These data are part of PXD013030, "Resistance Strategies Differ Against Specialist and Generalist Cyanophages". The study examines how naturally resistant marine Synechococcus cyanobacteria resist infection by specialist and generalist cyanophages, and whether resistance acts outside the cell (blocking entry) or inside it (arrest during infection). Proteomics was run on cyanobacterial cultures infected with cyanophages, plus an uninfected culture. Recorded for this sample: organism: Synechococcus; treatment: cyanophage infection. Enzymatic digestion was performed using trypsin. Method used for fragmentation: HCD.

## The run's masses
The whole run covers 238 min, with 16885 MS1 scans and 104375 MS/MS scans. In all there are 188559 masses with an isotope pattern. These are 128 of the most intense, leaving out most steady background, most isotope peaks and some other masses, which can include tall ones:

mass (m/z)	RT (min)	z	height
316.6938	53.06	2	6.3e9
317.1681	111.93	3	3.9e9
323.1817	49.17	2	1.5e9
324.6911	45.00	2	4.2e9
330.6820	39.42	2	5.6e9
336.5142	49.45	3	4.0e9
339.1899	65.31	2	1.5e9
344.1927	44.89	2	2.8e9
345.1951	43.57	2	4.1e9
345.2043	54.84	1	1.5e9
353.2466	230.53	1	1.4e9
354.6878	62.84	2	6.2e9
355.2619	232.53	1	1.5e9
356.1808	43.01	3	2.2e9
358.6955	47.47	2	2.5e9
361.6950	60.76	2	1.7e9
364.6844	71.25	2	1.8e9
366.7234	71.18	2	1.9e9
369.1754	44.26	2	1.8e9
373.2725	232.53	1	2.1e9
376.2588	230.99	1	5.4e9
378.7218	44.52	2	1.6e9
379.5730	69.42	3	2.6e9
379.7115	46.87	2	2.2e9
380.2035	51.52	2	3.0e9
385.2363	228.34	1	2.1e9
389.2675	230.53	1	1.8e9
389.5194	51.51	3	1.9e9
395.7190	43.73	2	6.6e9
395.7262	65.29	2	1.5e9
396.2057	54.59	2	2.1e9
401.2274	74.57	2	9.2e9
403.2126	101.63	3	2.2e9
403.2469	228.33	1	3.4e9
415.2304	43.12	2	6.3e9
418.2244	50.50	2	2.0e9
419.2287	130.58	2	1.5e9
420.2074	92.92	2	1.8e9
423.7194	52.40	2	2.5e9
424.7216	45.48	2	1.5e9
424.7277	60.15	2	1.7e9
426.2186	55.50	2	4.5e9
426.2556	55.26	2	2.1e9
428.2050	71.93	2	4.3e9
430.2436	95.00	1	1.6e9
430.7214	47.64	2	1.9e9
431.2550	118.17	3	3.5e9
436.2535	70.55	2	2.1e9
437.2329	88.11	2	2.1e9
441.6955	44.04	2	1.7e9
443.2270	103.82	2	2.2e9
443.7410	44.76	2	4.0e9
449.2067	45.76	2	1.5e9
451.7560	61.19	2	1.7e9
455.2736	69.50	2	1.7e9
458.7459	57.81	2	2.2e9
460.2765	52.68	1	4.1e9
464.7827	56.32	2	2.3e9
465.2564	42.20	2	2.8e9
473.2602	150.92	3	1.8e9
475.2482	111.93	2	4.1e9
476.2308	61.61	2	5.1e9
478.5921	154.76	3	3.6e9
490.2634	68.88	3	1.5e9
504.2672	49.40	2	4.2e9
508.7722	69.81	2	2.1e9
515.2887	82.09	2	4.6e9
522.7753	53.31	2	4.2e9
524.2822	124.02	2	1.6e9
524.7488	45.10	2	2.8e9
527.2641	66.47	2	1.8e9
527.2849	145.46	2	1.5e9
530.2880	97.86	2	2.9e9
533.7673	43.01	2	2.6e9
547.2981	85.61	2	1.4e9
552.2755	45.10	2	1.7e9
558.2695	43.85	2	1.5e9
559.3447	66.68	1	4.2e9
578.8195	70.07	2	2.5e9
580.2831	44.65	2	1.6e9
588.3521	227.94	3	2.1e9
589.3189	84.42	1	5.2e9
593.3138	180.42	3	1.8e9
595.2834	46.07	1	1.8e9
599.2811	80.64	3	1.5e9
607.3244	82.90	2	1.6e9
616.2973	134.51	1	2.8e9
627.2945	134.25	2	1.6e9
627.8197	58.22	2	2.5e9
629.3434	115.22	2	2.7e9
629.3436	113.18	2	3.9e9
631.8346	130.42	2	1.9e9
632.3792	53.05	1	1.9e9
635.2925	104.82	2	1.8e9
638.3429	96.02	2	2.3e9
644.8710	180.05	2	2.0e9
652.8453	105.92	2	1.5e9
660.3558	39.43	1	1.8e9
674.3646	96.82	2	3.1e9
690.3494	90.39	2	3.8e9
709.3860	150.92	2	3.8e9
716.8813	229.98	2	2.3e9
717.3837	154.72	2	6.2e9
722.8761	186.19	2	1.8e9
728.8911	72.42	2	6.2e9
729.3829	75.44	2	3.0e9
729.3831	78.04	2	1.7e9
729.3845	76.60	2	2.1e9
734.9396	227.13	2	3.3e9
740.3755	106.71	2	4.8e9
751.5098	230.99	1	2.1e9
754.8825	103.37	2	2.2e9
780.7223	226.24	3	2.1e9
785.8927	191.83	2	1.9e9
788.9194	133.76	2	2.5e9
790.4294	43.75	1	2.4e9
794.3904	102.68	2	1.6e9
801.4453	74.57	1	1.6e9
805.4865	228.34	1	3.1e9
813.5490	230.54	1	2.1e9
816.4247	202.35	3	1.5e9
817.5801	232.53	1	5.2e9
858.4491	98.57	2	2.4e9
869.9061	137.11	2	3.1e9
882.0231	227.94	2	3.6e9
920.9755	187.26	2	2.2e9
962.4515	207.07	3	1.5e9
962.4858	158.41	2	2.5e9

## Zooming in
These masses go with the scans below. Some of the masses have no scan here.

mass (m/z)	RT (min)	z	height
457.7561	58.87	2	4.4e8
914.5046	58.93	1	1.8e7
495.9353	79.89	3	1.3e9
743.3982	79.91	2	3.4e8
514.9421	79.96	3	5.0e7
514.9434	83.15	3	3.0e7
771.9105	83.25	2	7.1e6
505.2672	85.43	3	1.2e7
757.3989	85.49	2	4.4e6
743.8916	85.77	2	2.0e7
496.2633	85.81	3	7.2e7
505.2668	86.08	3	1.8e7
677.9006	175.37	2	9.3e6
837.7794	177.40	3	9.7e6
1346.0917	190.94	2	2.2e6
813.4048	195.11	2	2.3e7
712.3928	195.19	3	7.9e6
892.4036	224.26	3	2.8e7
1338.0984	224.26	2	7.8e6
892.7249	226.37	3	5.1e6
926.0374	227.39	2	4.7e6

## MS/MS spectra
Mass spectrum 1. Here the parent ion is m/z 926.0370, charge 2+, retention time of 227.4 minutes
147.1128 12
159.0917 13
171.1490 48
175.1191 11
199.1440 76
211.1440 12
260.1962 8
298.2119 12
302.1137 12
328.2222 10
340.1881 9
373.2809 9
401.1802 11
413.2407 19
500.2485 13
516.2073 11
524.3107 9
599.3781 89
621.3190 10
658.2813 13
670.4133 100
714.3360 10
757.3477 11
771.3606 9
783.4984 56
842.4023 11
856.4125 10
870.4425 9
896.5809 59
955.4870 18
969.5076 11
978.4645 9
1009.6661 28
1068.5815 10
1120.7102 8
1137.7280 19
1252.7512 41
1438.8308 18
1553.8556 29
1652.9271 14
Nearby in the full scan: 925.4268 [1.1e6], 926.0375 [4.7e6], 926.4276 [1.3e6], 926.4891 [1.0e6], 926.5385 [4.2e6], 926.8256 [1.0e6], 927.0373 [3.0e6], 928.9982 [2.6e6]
Assignments: y6 = 670.4133; y5 = 599.3781; b2 = 199.1440; y8 = 896.5809; y7 = 783.4984; a2 = 171.1490; y11 = 1252.7512; y13 = 1553.8556; y9 = 1009.6661; b4 = 413.2407; y10 = 1137.7280; b8 = 955.4870; y12 = 1438.8308; y14 = 1652.9271; Imm-W = 159.0917; internal-VVDW = 500.2485; b3 = 298.2119; internal-DW = 302.1137; y1 = 147.1128; internal-VDWD = 516.2073; internal-VDW = 401.1802; b7 = 842.4023; b9 = 1068.5815; y3 = 373.2809; internal-PEL = 340.1881; y2 = 260.1962
Best candidate: VVVDWDQLLIAPELLK (firm)

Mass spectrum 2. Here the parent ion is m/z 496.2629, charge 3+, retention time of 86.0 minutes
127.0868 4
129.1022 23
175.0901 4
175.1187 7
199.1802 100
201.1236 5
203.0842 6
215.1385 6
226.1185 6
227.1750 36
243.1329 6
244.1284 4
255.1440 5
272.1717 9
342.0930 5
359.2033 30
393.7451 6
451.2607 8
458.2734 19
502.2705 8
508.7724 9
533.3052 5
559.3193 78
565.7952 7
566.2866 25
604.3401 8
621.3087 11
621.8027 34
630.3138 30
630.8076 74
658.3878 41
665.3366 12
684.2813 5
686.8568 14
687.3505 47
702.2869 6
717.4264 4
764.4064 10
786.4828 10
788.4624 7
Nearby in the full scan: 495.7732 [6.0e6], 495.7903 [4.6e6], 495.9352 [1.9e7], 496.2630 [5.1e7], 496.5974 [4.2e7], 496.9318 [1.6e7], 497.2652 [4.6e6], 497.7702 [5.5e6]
Assignments: a2 = 199.1802; y5 = 559.3193; y11 2+ = 630.8076; y12 2+ = 687.3505; y6 = 658.3878; b2 = 227.1750; y11-H2O 2+ = 621.8027; y3 = 359.2033; y10 2+ = 566.2866; y4 = 458.2734; y7 = 786.4828; y2 = 272.1717; y9 2+ = 508.7724; y8 2+ = 451.2607; y1 = 175.1187; internal-LE-CO = 215.1385; y7 2+ = 393.7451; internal-LE = 243.1329; y2-NH3 = 255.1440; internal-VT = 201.1236; internal-N(deam)K = 244.1284
Best candidate: LLEDDN(deam)KVTVSPR (firm)

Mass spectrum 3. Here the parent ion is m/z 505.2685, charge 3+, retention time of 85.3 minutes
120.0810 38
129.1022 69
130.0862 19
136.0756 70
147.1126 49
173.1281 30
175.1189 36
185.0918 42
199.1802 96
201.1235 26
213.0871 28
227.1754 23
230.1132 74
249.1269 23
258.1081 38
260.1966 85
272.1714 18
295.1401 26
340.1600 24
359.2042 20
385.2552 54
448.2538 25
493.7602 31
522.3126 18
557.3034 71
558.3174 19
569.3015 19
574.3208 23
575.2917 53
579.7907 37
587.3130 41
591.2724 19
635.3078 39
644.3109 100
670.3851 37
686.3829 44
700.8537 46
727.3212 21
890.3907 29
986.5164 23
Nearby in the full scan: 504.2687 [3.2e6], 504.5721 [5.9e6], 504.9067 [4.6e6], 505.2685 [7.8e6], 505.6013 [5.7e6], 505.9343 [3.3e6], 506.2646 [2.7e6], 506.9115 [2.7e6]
Relative to scan 2, this peptide measures about 27.02 Da heavier. The peaks in common include scan 2's b2, y1, y2 and y3. Moved by the same mass, divided by the ion's charge: scan 2's y10 2+ to 579.7907, y11 2+ to 644.3109, y12 2+ to 700.8537.
Assignments: y11 2+ = 644.3109; a2 = 199.1802; y12 2+ = 700.8537; y6 = 686.3829; y5 = 587.3130; y11-H2O 2+ = 635.3078; y10 2+ = 579.7907; y1 = 175.1189; b2 = 227.1754; y3 = 359.2042; y5-H2O = 569.3015; y2 = 272.1714
Best candidate: LLEDDNKVT(fo)VSPR (good)

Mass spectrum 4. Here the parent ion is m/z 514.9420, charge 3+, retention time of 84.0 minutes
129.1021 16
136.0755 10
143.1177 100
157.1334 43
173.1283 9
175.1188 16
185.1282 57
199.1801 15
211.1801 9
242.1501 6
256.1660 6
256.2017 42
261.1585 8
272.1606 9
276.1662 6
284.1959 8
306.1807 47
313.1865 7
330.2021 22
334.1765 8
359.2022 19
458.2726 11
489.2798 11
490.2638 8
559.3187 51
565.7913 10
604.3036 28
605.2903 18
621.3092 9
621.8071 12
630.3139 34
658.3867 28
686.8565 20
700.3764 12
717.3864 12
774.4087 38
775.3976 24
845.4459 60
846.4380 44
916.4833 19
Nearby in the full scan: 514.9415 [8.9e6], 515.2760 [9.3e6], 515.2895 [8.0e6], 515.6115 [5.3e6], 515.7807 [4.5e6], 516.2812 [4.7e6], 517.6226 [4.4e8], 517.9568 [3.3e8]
Relative to scan 2, the neutral mass is about 56.04 Da heavier. The peaks in common include that scan's y1, y3, y4, y5 and y6.
Assignments: a1 = 143.1177; y5 = 559.3187; a2 = 256.2017; y11 2+ = 630.3139; y6 = 658.3867; y12 2+ = 686.8565; y3 = 359.2022; y1 = 175.1188; y11-H2O 2+ 13C = 621.8071; y4 = 458.2726; y10 2+ = 565.7913; y11-H2O 2+ = 621.3092; b2 = 284.1959
Best candidate: (cam)-LLEDDNKVTVSPR (good)

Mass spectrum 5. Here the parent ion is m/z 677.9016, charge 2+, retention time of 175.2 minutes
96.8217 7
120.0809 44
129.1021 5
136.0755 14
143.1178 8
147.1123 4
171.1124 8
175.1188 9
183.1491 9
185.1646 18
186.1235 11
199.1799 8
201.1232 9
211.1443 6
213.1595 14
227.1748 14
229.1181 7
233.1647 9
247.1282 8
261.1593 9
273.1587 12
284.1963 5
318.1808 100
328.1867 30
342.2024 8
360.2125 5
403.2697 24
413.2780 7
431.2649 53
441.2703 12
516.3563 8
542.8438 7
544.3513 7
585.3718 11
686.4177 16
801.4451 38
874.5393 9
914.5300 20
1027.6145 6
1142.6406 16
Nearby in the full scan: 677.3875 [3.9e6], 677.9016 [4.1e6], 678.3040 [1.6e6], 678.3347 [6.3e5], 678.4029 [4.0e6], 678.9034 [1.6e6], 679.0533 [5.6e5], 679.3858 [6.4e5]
Assignments: y7 = 801.4451; b3 = 328.1867; y8 = 914.5300; a2 = 185.1646; y10 = 1142.6406; y6 = 686.4177; b2 = 213.1595; b4 = 441.2703; y5 = 585.3718; y1 = 175.1188; internal-LDL = 342.2024; a4 = 413.2780; y9 = 1027.6145
Best candidate: VLDLIDTPVTIR (firm)

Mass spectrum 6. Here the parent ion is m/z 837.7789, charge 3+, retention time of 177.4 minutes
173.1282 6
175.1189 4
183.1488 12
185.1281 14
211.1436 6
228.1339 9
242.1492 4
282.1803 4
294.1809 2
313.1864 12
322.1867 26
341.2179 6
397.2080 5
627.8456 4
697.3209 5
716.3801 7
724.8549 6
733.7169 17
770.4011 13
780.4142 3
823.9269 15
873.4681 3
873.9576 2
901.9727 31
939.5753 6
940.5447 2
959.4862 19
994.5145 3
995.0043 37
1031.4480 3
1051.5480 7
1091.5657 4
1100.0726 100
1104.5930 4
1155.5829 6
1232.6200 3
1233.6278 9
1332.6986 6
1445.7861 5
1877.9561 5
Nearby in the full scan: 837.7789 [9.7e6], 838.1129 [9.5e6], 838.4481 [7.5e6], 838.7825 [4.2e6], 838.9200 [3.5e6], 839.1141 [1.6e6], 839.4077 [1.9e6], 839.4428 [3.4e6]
Assignments: y20 2+ = 1100.0726; y18 2+ = 995.0043; y16 2+ = 901.9727; y2 = 322.1867; y17 2+ = 959.4862; y20 3+ = 733.7169; y14 2+ = 823.9269; b2 = 185.1281; internal-PI-CO = 183.1488; b3 = 313.1864; y12 2+ = 716.3801; y19 2+ = 1051.5480; internal-PI = 211.1436; y21-NH3 2+ = 1155.5829; internal-PIAD = 397.2080; y20-NH3 2+ = 1091.5657; y1 = 175.1189; internal-LQ = 242.1492; internal-PIA = 282.1803; y15 2+ = 873.4681; y13 2+ = 780.4142
Best candidate: ALQPIADGVSQPVILGETERDFR (firm)

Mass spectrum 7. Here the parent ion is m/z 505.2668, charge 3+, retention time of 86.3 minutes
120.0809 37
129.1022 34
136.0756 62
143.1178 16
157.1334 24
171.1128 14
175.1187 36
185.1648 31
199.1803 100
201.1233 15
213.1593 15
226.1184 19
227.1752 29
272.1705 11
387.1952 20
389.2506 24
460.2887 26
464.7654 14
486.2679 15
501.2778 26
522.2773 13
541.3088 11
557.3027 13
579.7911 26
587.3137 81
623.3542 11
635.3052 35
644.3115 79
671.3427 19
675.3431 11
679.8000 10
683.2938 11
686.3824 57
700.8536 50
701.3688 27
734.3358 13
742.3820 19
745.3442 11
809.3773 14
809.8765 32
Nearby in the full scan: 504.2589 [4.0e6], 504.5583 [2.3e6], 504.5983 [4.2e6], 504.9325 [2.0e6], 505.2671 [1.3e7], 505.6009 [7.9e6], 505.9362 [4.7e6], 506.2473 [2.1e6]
Same precursor as scan 3. A modification may sit on another residue here, which would move the fragments between the two sites. Shared peaks include that scan's b2, y1, y2, y5, y6, y10 2+, y11 2+ and y12 2+.
Assignments: a2 = 199.1803; y5 = 587.3137; y11 2+ = 644.3115; y6 = 686.3824; y12 2+ = 700.8536; y1 = 175.1187; y11-H2O 2+ = 635.3052; b2 = 227.1752; y10 2+ = 579.7911; y3 = 387.1952; y4 = 486.2679; internal-VT = 201.1233; y8 2+ = 464.7654; y9 2+ = 522.2773; y2 = 272.1705; b6-NH3 = 683.2938
Best candidate: LLEDDNKVTVS(fo)PR (good)

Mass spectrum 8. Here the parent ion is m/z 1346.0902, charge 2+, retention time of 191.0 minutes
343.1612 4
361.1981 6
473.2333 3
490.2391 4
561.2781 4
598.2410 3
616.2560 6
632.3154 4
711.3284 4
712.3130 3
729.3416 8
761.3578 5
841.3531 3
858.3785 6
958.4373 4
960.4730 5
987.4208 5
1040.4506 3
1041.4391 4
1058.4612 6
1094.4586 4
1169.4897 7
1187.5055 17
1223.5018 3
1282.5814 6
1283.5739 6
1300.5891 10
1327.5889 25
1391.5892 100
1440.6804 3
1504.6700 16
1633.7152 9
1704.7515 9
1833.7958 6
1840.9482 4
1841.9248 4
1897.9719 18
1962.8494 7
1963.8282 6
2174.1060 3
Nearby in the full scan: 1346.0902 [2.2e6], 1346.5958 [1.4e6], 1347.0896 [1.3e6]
Assignments: y12 = 1391.5892; y12-CH4SO = 1327.5889; b11 = 1187.5055; y13 = 1504.6700; b12 = 1300.5891; y15 = 1704.7515; y14 = 1633.7152; b7 = 729.3416; y17 = 1962.8494; b11-H2O = 1169.4897; b12-NH3 = 1283.5739; y16 = 1833.7958; b6 = 616.2560; b10 = 1058.4612; y2 = 361.1981; b8 = 858.3785; b12-H2O = 1282.5814; b9 = 987.4208; y6 = 761.3578; b7-H2O = 711.3284; y4 = 561.2781; y5 = 632.3154; y9 = 1094.4586; b3 = 343.1612; b10-NH3 = 1041.4391; y3 = 490.2391; y13-CH4SO = 1440.6804; b7-NH3 = 712.3130; b10-H2O = 1040.4506; b6-H2O = 598.2410; y10 = 1223.5018; b8-NH3 = 841.3531
Best candidate: NDLGTDIEEAEIPAEM(ox)ADEAAEWR (firm)

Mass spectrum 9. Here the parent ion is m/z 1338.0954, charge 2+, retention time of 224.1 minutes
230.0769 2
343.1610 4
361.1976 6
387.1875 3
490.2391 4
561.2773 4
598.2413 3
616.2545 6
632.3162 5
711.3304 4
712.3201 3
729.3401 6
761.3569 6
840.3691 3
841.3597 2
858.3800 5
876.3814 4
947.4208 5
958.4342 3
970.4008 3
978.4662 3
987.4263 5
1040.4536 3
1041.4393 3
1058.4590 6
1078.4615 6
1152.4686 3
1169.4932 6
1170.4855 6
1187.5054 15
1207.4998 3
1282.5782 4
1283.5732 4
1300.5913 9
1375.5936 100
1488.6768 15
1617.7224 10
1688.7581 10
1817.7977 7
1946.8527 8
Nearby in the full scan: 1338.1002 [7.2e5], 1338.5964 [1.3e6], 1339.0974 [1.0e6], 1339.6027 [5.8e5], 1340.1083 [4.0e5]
Relative to scan 8, the neutral mass is about 15.99 Da lighter. Shared peaks include scan 8's b10, b11, b12, y2, y3, y4, y5 and y6. Shifted by that mass: that scan's y9 to 1078.4615, y10 to 1207.4998, y12 to 1375.5936, y13 to 1488.6768, y14 to 1617.7224.
Assignments: y12 = 1375.5936; b11 = 1187.5054; y13 = 1488.6768; y14 = 1617.7224; y15 = 1688.7581; b12 = 1300.5913; y17 = 1946.8527; y16 = 1817.7977; b7 = 729.3401; y2 = 361.1976; b10 = 1058.4590; y6 = 761.3569; y9 = 1078.4615; b6 = 616.2545; b11-NH3 = 1170.4855; b11-H2O = 1169.4932; b9 = 987.4263; b8 = 858.3800; y8 = 947.4208; y5 = 632.3162; b7-H2O = 711.3304; b3 = 343.1610; b12-NH3 = 1283.5732; b12-H2O = 1282.5782; y4 = 561.2773; y7 = 876.3814; y3 = 490.2391; b7-NH3 = 712.3201; b6-H2O = 598.2413; y10 = 1207.4998; b10-NH3 = 1041.4393; b10-H2O = 1040.4536; b8-H2O = 840.3691; internal-DLGT = 387.1875; b9-NH3 = 970.4008; b8-NH3 = 841.3597; b2 = 230.0769
Best candidate: NDLGTDIEEAEIPAEMADEAAEWR (firm)

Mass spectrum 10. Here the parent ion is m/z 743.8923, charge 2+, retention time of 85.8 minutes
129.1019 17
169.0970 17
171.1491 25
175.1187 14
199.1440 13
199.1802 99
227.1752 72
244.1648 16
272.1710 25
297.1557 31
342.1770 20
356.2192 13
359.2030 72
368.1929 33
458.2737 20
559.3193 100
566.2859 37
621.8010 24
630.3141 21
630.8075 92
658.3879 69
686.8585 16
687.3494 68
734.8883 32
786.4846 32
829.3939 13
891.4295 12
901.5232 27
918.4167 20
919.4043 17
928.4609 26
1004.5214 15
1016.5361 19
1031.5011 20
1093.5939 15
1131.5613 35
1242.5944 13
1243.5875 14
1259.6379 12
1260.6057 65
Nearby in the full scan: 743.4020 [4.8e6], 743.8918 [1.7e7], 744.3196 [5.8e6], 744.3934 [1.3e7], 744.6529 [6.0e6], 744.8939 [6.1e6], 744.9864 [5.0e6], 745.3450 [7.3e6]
Same neutral mass as scan 2, at another charge and at about the same time. Shared peaks include that scan's y3, y4, y5, y6, y7, y10 2+, y11 2+ and y12 2+.
Assignments: y5 = 559.3193; a2 = 199.1802; y11 2+ = 630.8075; b2 = 227.1752; y3 = 359.2030; y6 = 658.3879; y12 2+ = 687.3494; y11 = 1260.6057; y10 2+ = 566.2859; y10 = 1131.5613; y7 = 786.4846; prec-H2O 2+ = 734.8883; b8 = 928.4609; y2 = 272.1710; y11-H2O 2+ = 621.8010; y3-NH3 = 342.1770; y4 = 458.2737; y9 = 1016.5361; y1 = 175.1187; y11-NH3 = 1243.5875; y11-H2O = 1242.5944; b7 = 829.3939; b3 = 356.2192
Best candidate: LLEDDN(deam)KVTVSPR (firm)

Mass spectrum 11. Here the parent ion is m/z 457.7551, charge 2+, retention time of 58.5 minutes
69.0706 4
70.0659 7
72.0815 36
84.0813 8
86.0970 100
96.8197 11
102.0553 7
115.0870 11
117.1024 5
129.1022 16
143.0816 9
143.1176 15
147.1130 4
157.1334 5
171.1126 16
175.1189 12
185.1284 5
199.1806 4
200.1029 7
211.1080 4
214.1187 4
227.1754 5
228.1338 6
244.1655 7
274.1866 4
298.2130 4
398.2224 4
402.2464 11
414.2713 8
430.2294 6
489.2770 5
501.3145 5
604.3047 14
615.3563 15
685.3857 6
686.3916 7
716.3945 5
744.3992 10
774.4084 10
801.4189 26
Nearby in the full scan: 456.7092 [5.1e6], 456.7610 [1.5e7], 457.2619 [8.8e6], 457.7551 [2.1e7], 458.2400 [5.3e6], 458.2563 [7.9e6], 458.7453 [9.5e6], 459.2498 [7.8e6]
Assignments: Imm-L/I = 86.0970; Imm-V = 72.0815; y7 = 801.4189; b2 = 171.1126; a2 = 143.1176; y5 = 615.3563; y1 = 175.1189; y3 = 402.2464; y6 = 744.3992; Imm-E = 102.0553; internal-VQ = 228.1338; y4 = 501.3145; internal-NV = 214.1187; y2 = 274.1866
Best candidate: IGENVQVR (firm)

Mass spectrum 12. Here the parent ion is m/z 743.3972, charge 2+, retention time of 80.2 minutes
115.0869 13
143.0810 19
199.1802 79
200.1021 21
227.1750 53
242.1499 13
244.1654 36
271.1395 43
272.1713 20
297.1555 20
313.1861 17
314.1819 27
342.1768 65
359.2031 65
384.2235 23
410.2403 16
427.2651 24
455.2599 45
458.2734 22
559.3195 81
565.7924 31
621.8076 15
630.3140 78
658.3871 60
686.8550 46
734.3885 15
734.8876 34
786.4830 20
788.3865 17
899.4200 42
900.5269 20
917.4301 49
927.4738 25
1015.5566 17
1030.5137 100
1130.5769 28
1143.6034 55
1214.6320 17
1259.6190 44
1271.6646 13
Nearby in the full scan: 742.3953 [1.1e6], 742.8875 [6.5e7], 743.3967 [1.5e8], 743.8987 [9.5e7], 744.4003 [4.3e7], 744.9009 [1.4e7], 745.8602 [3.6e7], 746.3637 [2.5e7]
Compared with scan 4, this peptide measures about 57.02 Da lighter. Recurring here: that scan's y3, y4, y5, y6, y10 2+, y11 2+ and y12 2+. Moved by the same mass: scan 4's b2 to 227.1750.
Assignments: y5 = 559.3195; a2 = 199.1802; y11 2+ = 630.3140; y3 = 359.2031; y3-NH3 = 342.1768; y6 = 658.3871; b2 = 227.1750; y12 2+ = 686.8550; y11 = 1259.6190; prec-NH3 2+ = 734.8876; y10 2+ = 565.7924; y10 = 1130.5769; b8 = 927.4738; y4 = 458.2734; y7 = 786.4830; y8 = 900.5269; y2 = 272.1713; y9 = 1015.5566; b11 = 1214.6320; prec-H2O 2+ = 734.3885
Best candidate: LLEDDNKVTVSPR (firm)

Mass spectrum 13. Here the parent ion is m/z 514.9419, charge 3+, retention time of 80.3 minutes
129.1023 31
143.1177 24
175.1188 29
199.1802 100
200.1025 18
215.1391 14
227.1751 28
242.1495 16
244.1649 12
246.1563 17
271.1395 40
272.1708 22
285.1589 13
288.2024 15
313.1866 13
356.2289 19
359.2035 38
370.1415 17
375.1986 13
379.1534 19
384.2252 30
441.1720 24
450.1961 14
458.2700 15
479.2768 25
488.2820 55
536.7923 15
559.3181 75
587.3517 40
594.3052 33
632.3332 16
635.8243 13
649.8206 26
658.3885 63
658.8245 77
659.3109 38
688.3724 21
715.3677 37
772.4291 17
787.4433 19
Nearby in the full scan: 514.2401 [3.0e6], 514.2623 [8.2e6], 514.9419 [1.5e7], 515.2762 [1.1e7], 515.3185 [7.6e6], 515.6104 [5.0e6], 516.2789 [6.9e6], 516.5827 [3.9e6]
Same precursor as scan 4, but 4 min earlier. A modification may sit on another residue here, which would move the fragments between the two sites. Recurring here: scan 4's y1, y3, y4, y5 and y6.
Assignments: a2 = 199.1802; y11 2+ = 658.8245; y5 = 559.3181; y6 = 658.3885; y3 = 359.2035; y12 2+ = 715.3677; y10 2+ = 594.3052; y1 = 175.1188; b2 = 227.1751; y11-H2O 2+ = 649.8206; y8 2+ = 479.2768; y2 = 272.1708; y9 2+ = 536.7923; y4 = 458.2700
Best candidate: LLEDDNK(cam)VTVSPR (fair)

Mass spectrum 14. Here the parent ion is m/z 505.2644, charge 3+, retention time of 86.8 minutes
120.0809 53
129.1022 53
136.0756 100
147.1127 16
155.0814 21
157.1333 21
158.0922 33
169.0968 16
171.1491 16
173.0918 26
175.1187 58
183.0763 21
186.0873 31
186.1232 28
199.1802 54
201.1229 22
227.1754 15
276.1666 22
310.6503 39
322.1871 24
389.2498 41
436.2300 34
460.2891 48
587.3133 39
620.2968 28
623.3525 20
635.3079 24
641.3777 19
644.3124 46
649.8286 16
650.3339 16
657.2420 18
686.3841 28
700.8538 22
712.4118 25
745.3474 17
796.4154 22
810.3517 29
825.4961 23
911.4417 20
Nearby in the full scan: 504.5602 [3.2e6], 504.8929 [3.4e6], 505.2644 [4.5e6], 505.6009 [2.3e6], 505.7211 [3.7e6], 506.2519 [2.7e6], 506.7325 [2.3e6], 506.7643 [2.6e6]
Assignments: y1 = 175.1187; a2 = 199.1802; y11 2+ = 644.3124; y5 = 587.3133; y1-NH3 = 158.0922; y6 = 686.3841; y11-H2O 2+ = 635.3079; y12 2+ = 700.8538; b2 = 227.1754
Best candidate: LLEDDNKVTVS(fo)PR (speculative) or LLEDDNKVT(fo)VSPR (speculative)
Positional isomers that this scan does not fully resolve.

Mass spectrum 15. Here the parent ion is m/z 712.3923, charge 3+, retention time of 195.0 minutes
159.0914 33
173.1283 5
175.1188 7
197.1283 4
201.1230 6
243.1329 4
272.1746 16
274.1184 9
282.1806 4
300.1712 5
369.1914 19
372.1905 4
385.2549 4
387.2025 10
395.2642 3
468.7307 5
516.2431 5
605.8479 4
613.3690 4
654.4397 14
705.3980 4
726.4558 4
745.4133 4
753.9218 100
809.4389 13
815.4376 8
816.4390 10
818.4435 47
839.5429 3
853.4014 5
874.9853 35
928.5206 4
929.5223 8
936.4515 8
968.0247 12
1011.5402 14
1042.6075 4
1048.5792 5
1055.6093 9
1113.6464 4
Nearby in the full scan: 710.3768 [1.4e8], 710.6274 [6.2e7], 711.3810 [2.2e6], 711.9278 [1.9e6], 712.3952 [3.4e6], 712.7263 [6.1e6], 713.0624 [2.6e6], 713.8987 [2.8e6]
Assignments: y13 2+ = 753.9218; y14 2+ = 818.4435; y15 2+ = 874.9853; Imm-W = 159.0914; b3-H2O = 369.1914; internal-WI-CO = 272.1746; y5 = 654.4397; y17 2+ = 1011.5402; y14-H2O 2+ = 809.4389; y16 2+ = 968.0247; b3 = 387.2025; internal-SW = 274.1184; y1 = 175.1188; b2 = 201.1230; a2 = 173.1283; internal-SWIE = 516.2431; internal-WI = 300.1712; internal-IE = 243.1329; y12 2+ = 705.3980; y13-NH3 2+ = 745.4133; y10 2+ = 605.8479; y3 = 385.2549
Best candidate: ISWIEPAQAELQDIRPLR (firm)

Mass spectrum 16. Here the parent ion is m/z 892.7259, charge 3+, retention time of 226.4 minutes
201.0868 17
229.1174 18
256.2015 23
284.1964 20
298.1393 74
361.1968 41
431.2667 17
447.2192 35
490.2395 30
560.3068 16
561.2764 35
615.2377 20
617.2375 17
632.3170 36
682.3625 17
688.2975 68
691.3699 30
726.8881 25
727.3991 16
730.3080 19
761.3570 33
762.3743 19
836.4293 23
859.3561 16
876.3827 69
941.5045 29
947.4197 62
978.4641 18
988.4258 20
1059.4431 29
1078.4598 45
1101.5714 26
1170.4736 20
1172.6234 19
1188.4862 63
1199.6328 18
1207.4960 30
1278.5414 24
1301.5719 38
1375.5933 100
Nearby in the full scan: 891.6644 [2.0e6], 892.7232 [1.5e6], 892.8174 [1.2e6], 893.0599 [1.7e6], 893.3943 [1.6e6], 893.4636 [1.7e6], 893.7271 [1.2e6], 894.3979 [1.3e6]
Against scan 9, the neutral mass is about 0.98 Da heavier. Recurring here: that scan's y4, y5, y6, y7, y8, y9, y10 and y12. Moved by the same mass: scan 9's b6 to 617.2375, b10 to 1059.4431, b11 to 1188.4862, b12 to 1301.5719.
Assignments: y12 = 1375.5933; internal-PAE = 298.1393; y7 = 876.3827; y12 2+ = 688.2975; b11 = 1188.4862; y8 = 947.4197; y9 = 1078.4598; y2 = 361.1968; b12 = 1301.5719; y5 = 632.3170; y4 = 561.2764; y6 = 761.3570; y3 = 490.2395; y10 = 1207.4960; b10 = 1059.4431; y11 = 1278.5414; b11-H2O = 1170.4736; internal-DL = 229.1174; internal-EA = 201.0868; b6 = 617.2375
Best candidate: N(deam)DLGTDIEEAEIPAEMADEAAEWR (good)

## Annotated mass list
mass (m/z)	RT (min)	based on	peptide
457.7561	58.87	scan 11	IGENVQVR
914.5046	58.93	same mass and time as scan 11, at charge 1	IGENVQVR
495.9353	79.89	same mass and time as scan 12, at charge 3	LLEDDNKVTVSPR
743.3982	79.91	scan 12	LLEDDNKVTVSPR
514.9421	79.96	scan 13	LLEDDNK(cam)VTVSPR (uncertain)
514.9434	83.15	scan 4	(cam)-LLEDDNKVTVSPR
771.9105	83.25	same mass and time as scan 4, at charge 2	(cam)-LLEDDNKVTVSPR
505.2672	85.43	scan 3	LLEDDNKVT(fo)VSPR
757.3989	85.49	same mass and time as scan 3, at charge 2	LLEDDNKVT(fo)VSPR
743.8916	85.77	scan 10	LLEDDN(deam)KVTVSPR
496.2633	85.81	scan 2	LLEDDN(deam)KVTVSPR
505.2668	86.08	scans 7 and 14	LLEDDNKVTVS(fo)PR
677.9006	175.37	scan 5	VLDLIDTPVTIR
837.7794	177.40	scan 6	ALQPIADGVSQPVILGETERDFR
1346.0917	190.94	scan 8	NDLGTDIEEAEIPAEM(ox)ADEAAEWR
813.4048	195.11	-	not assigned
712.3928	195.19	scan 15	ISWIEPAQAELQDIRPLR
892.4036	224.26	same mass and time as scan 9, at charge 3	NDLGTDIEEAEIPAEMADEAAEWR
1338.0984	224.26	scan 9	NDLGTDIEEAEIPAEMADEAAEWR
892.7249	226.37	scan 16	N(deam)DLGTDIEEAEIPAEMADEAAEWR
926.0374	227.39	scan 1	VVVDWDQLLIAPELLK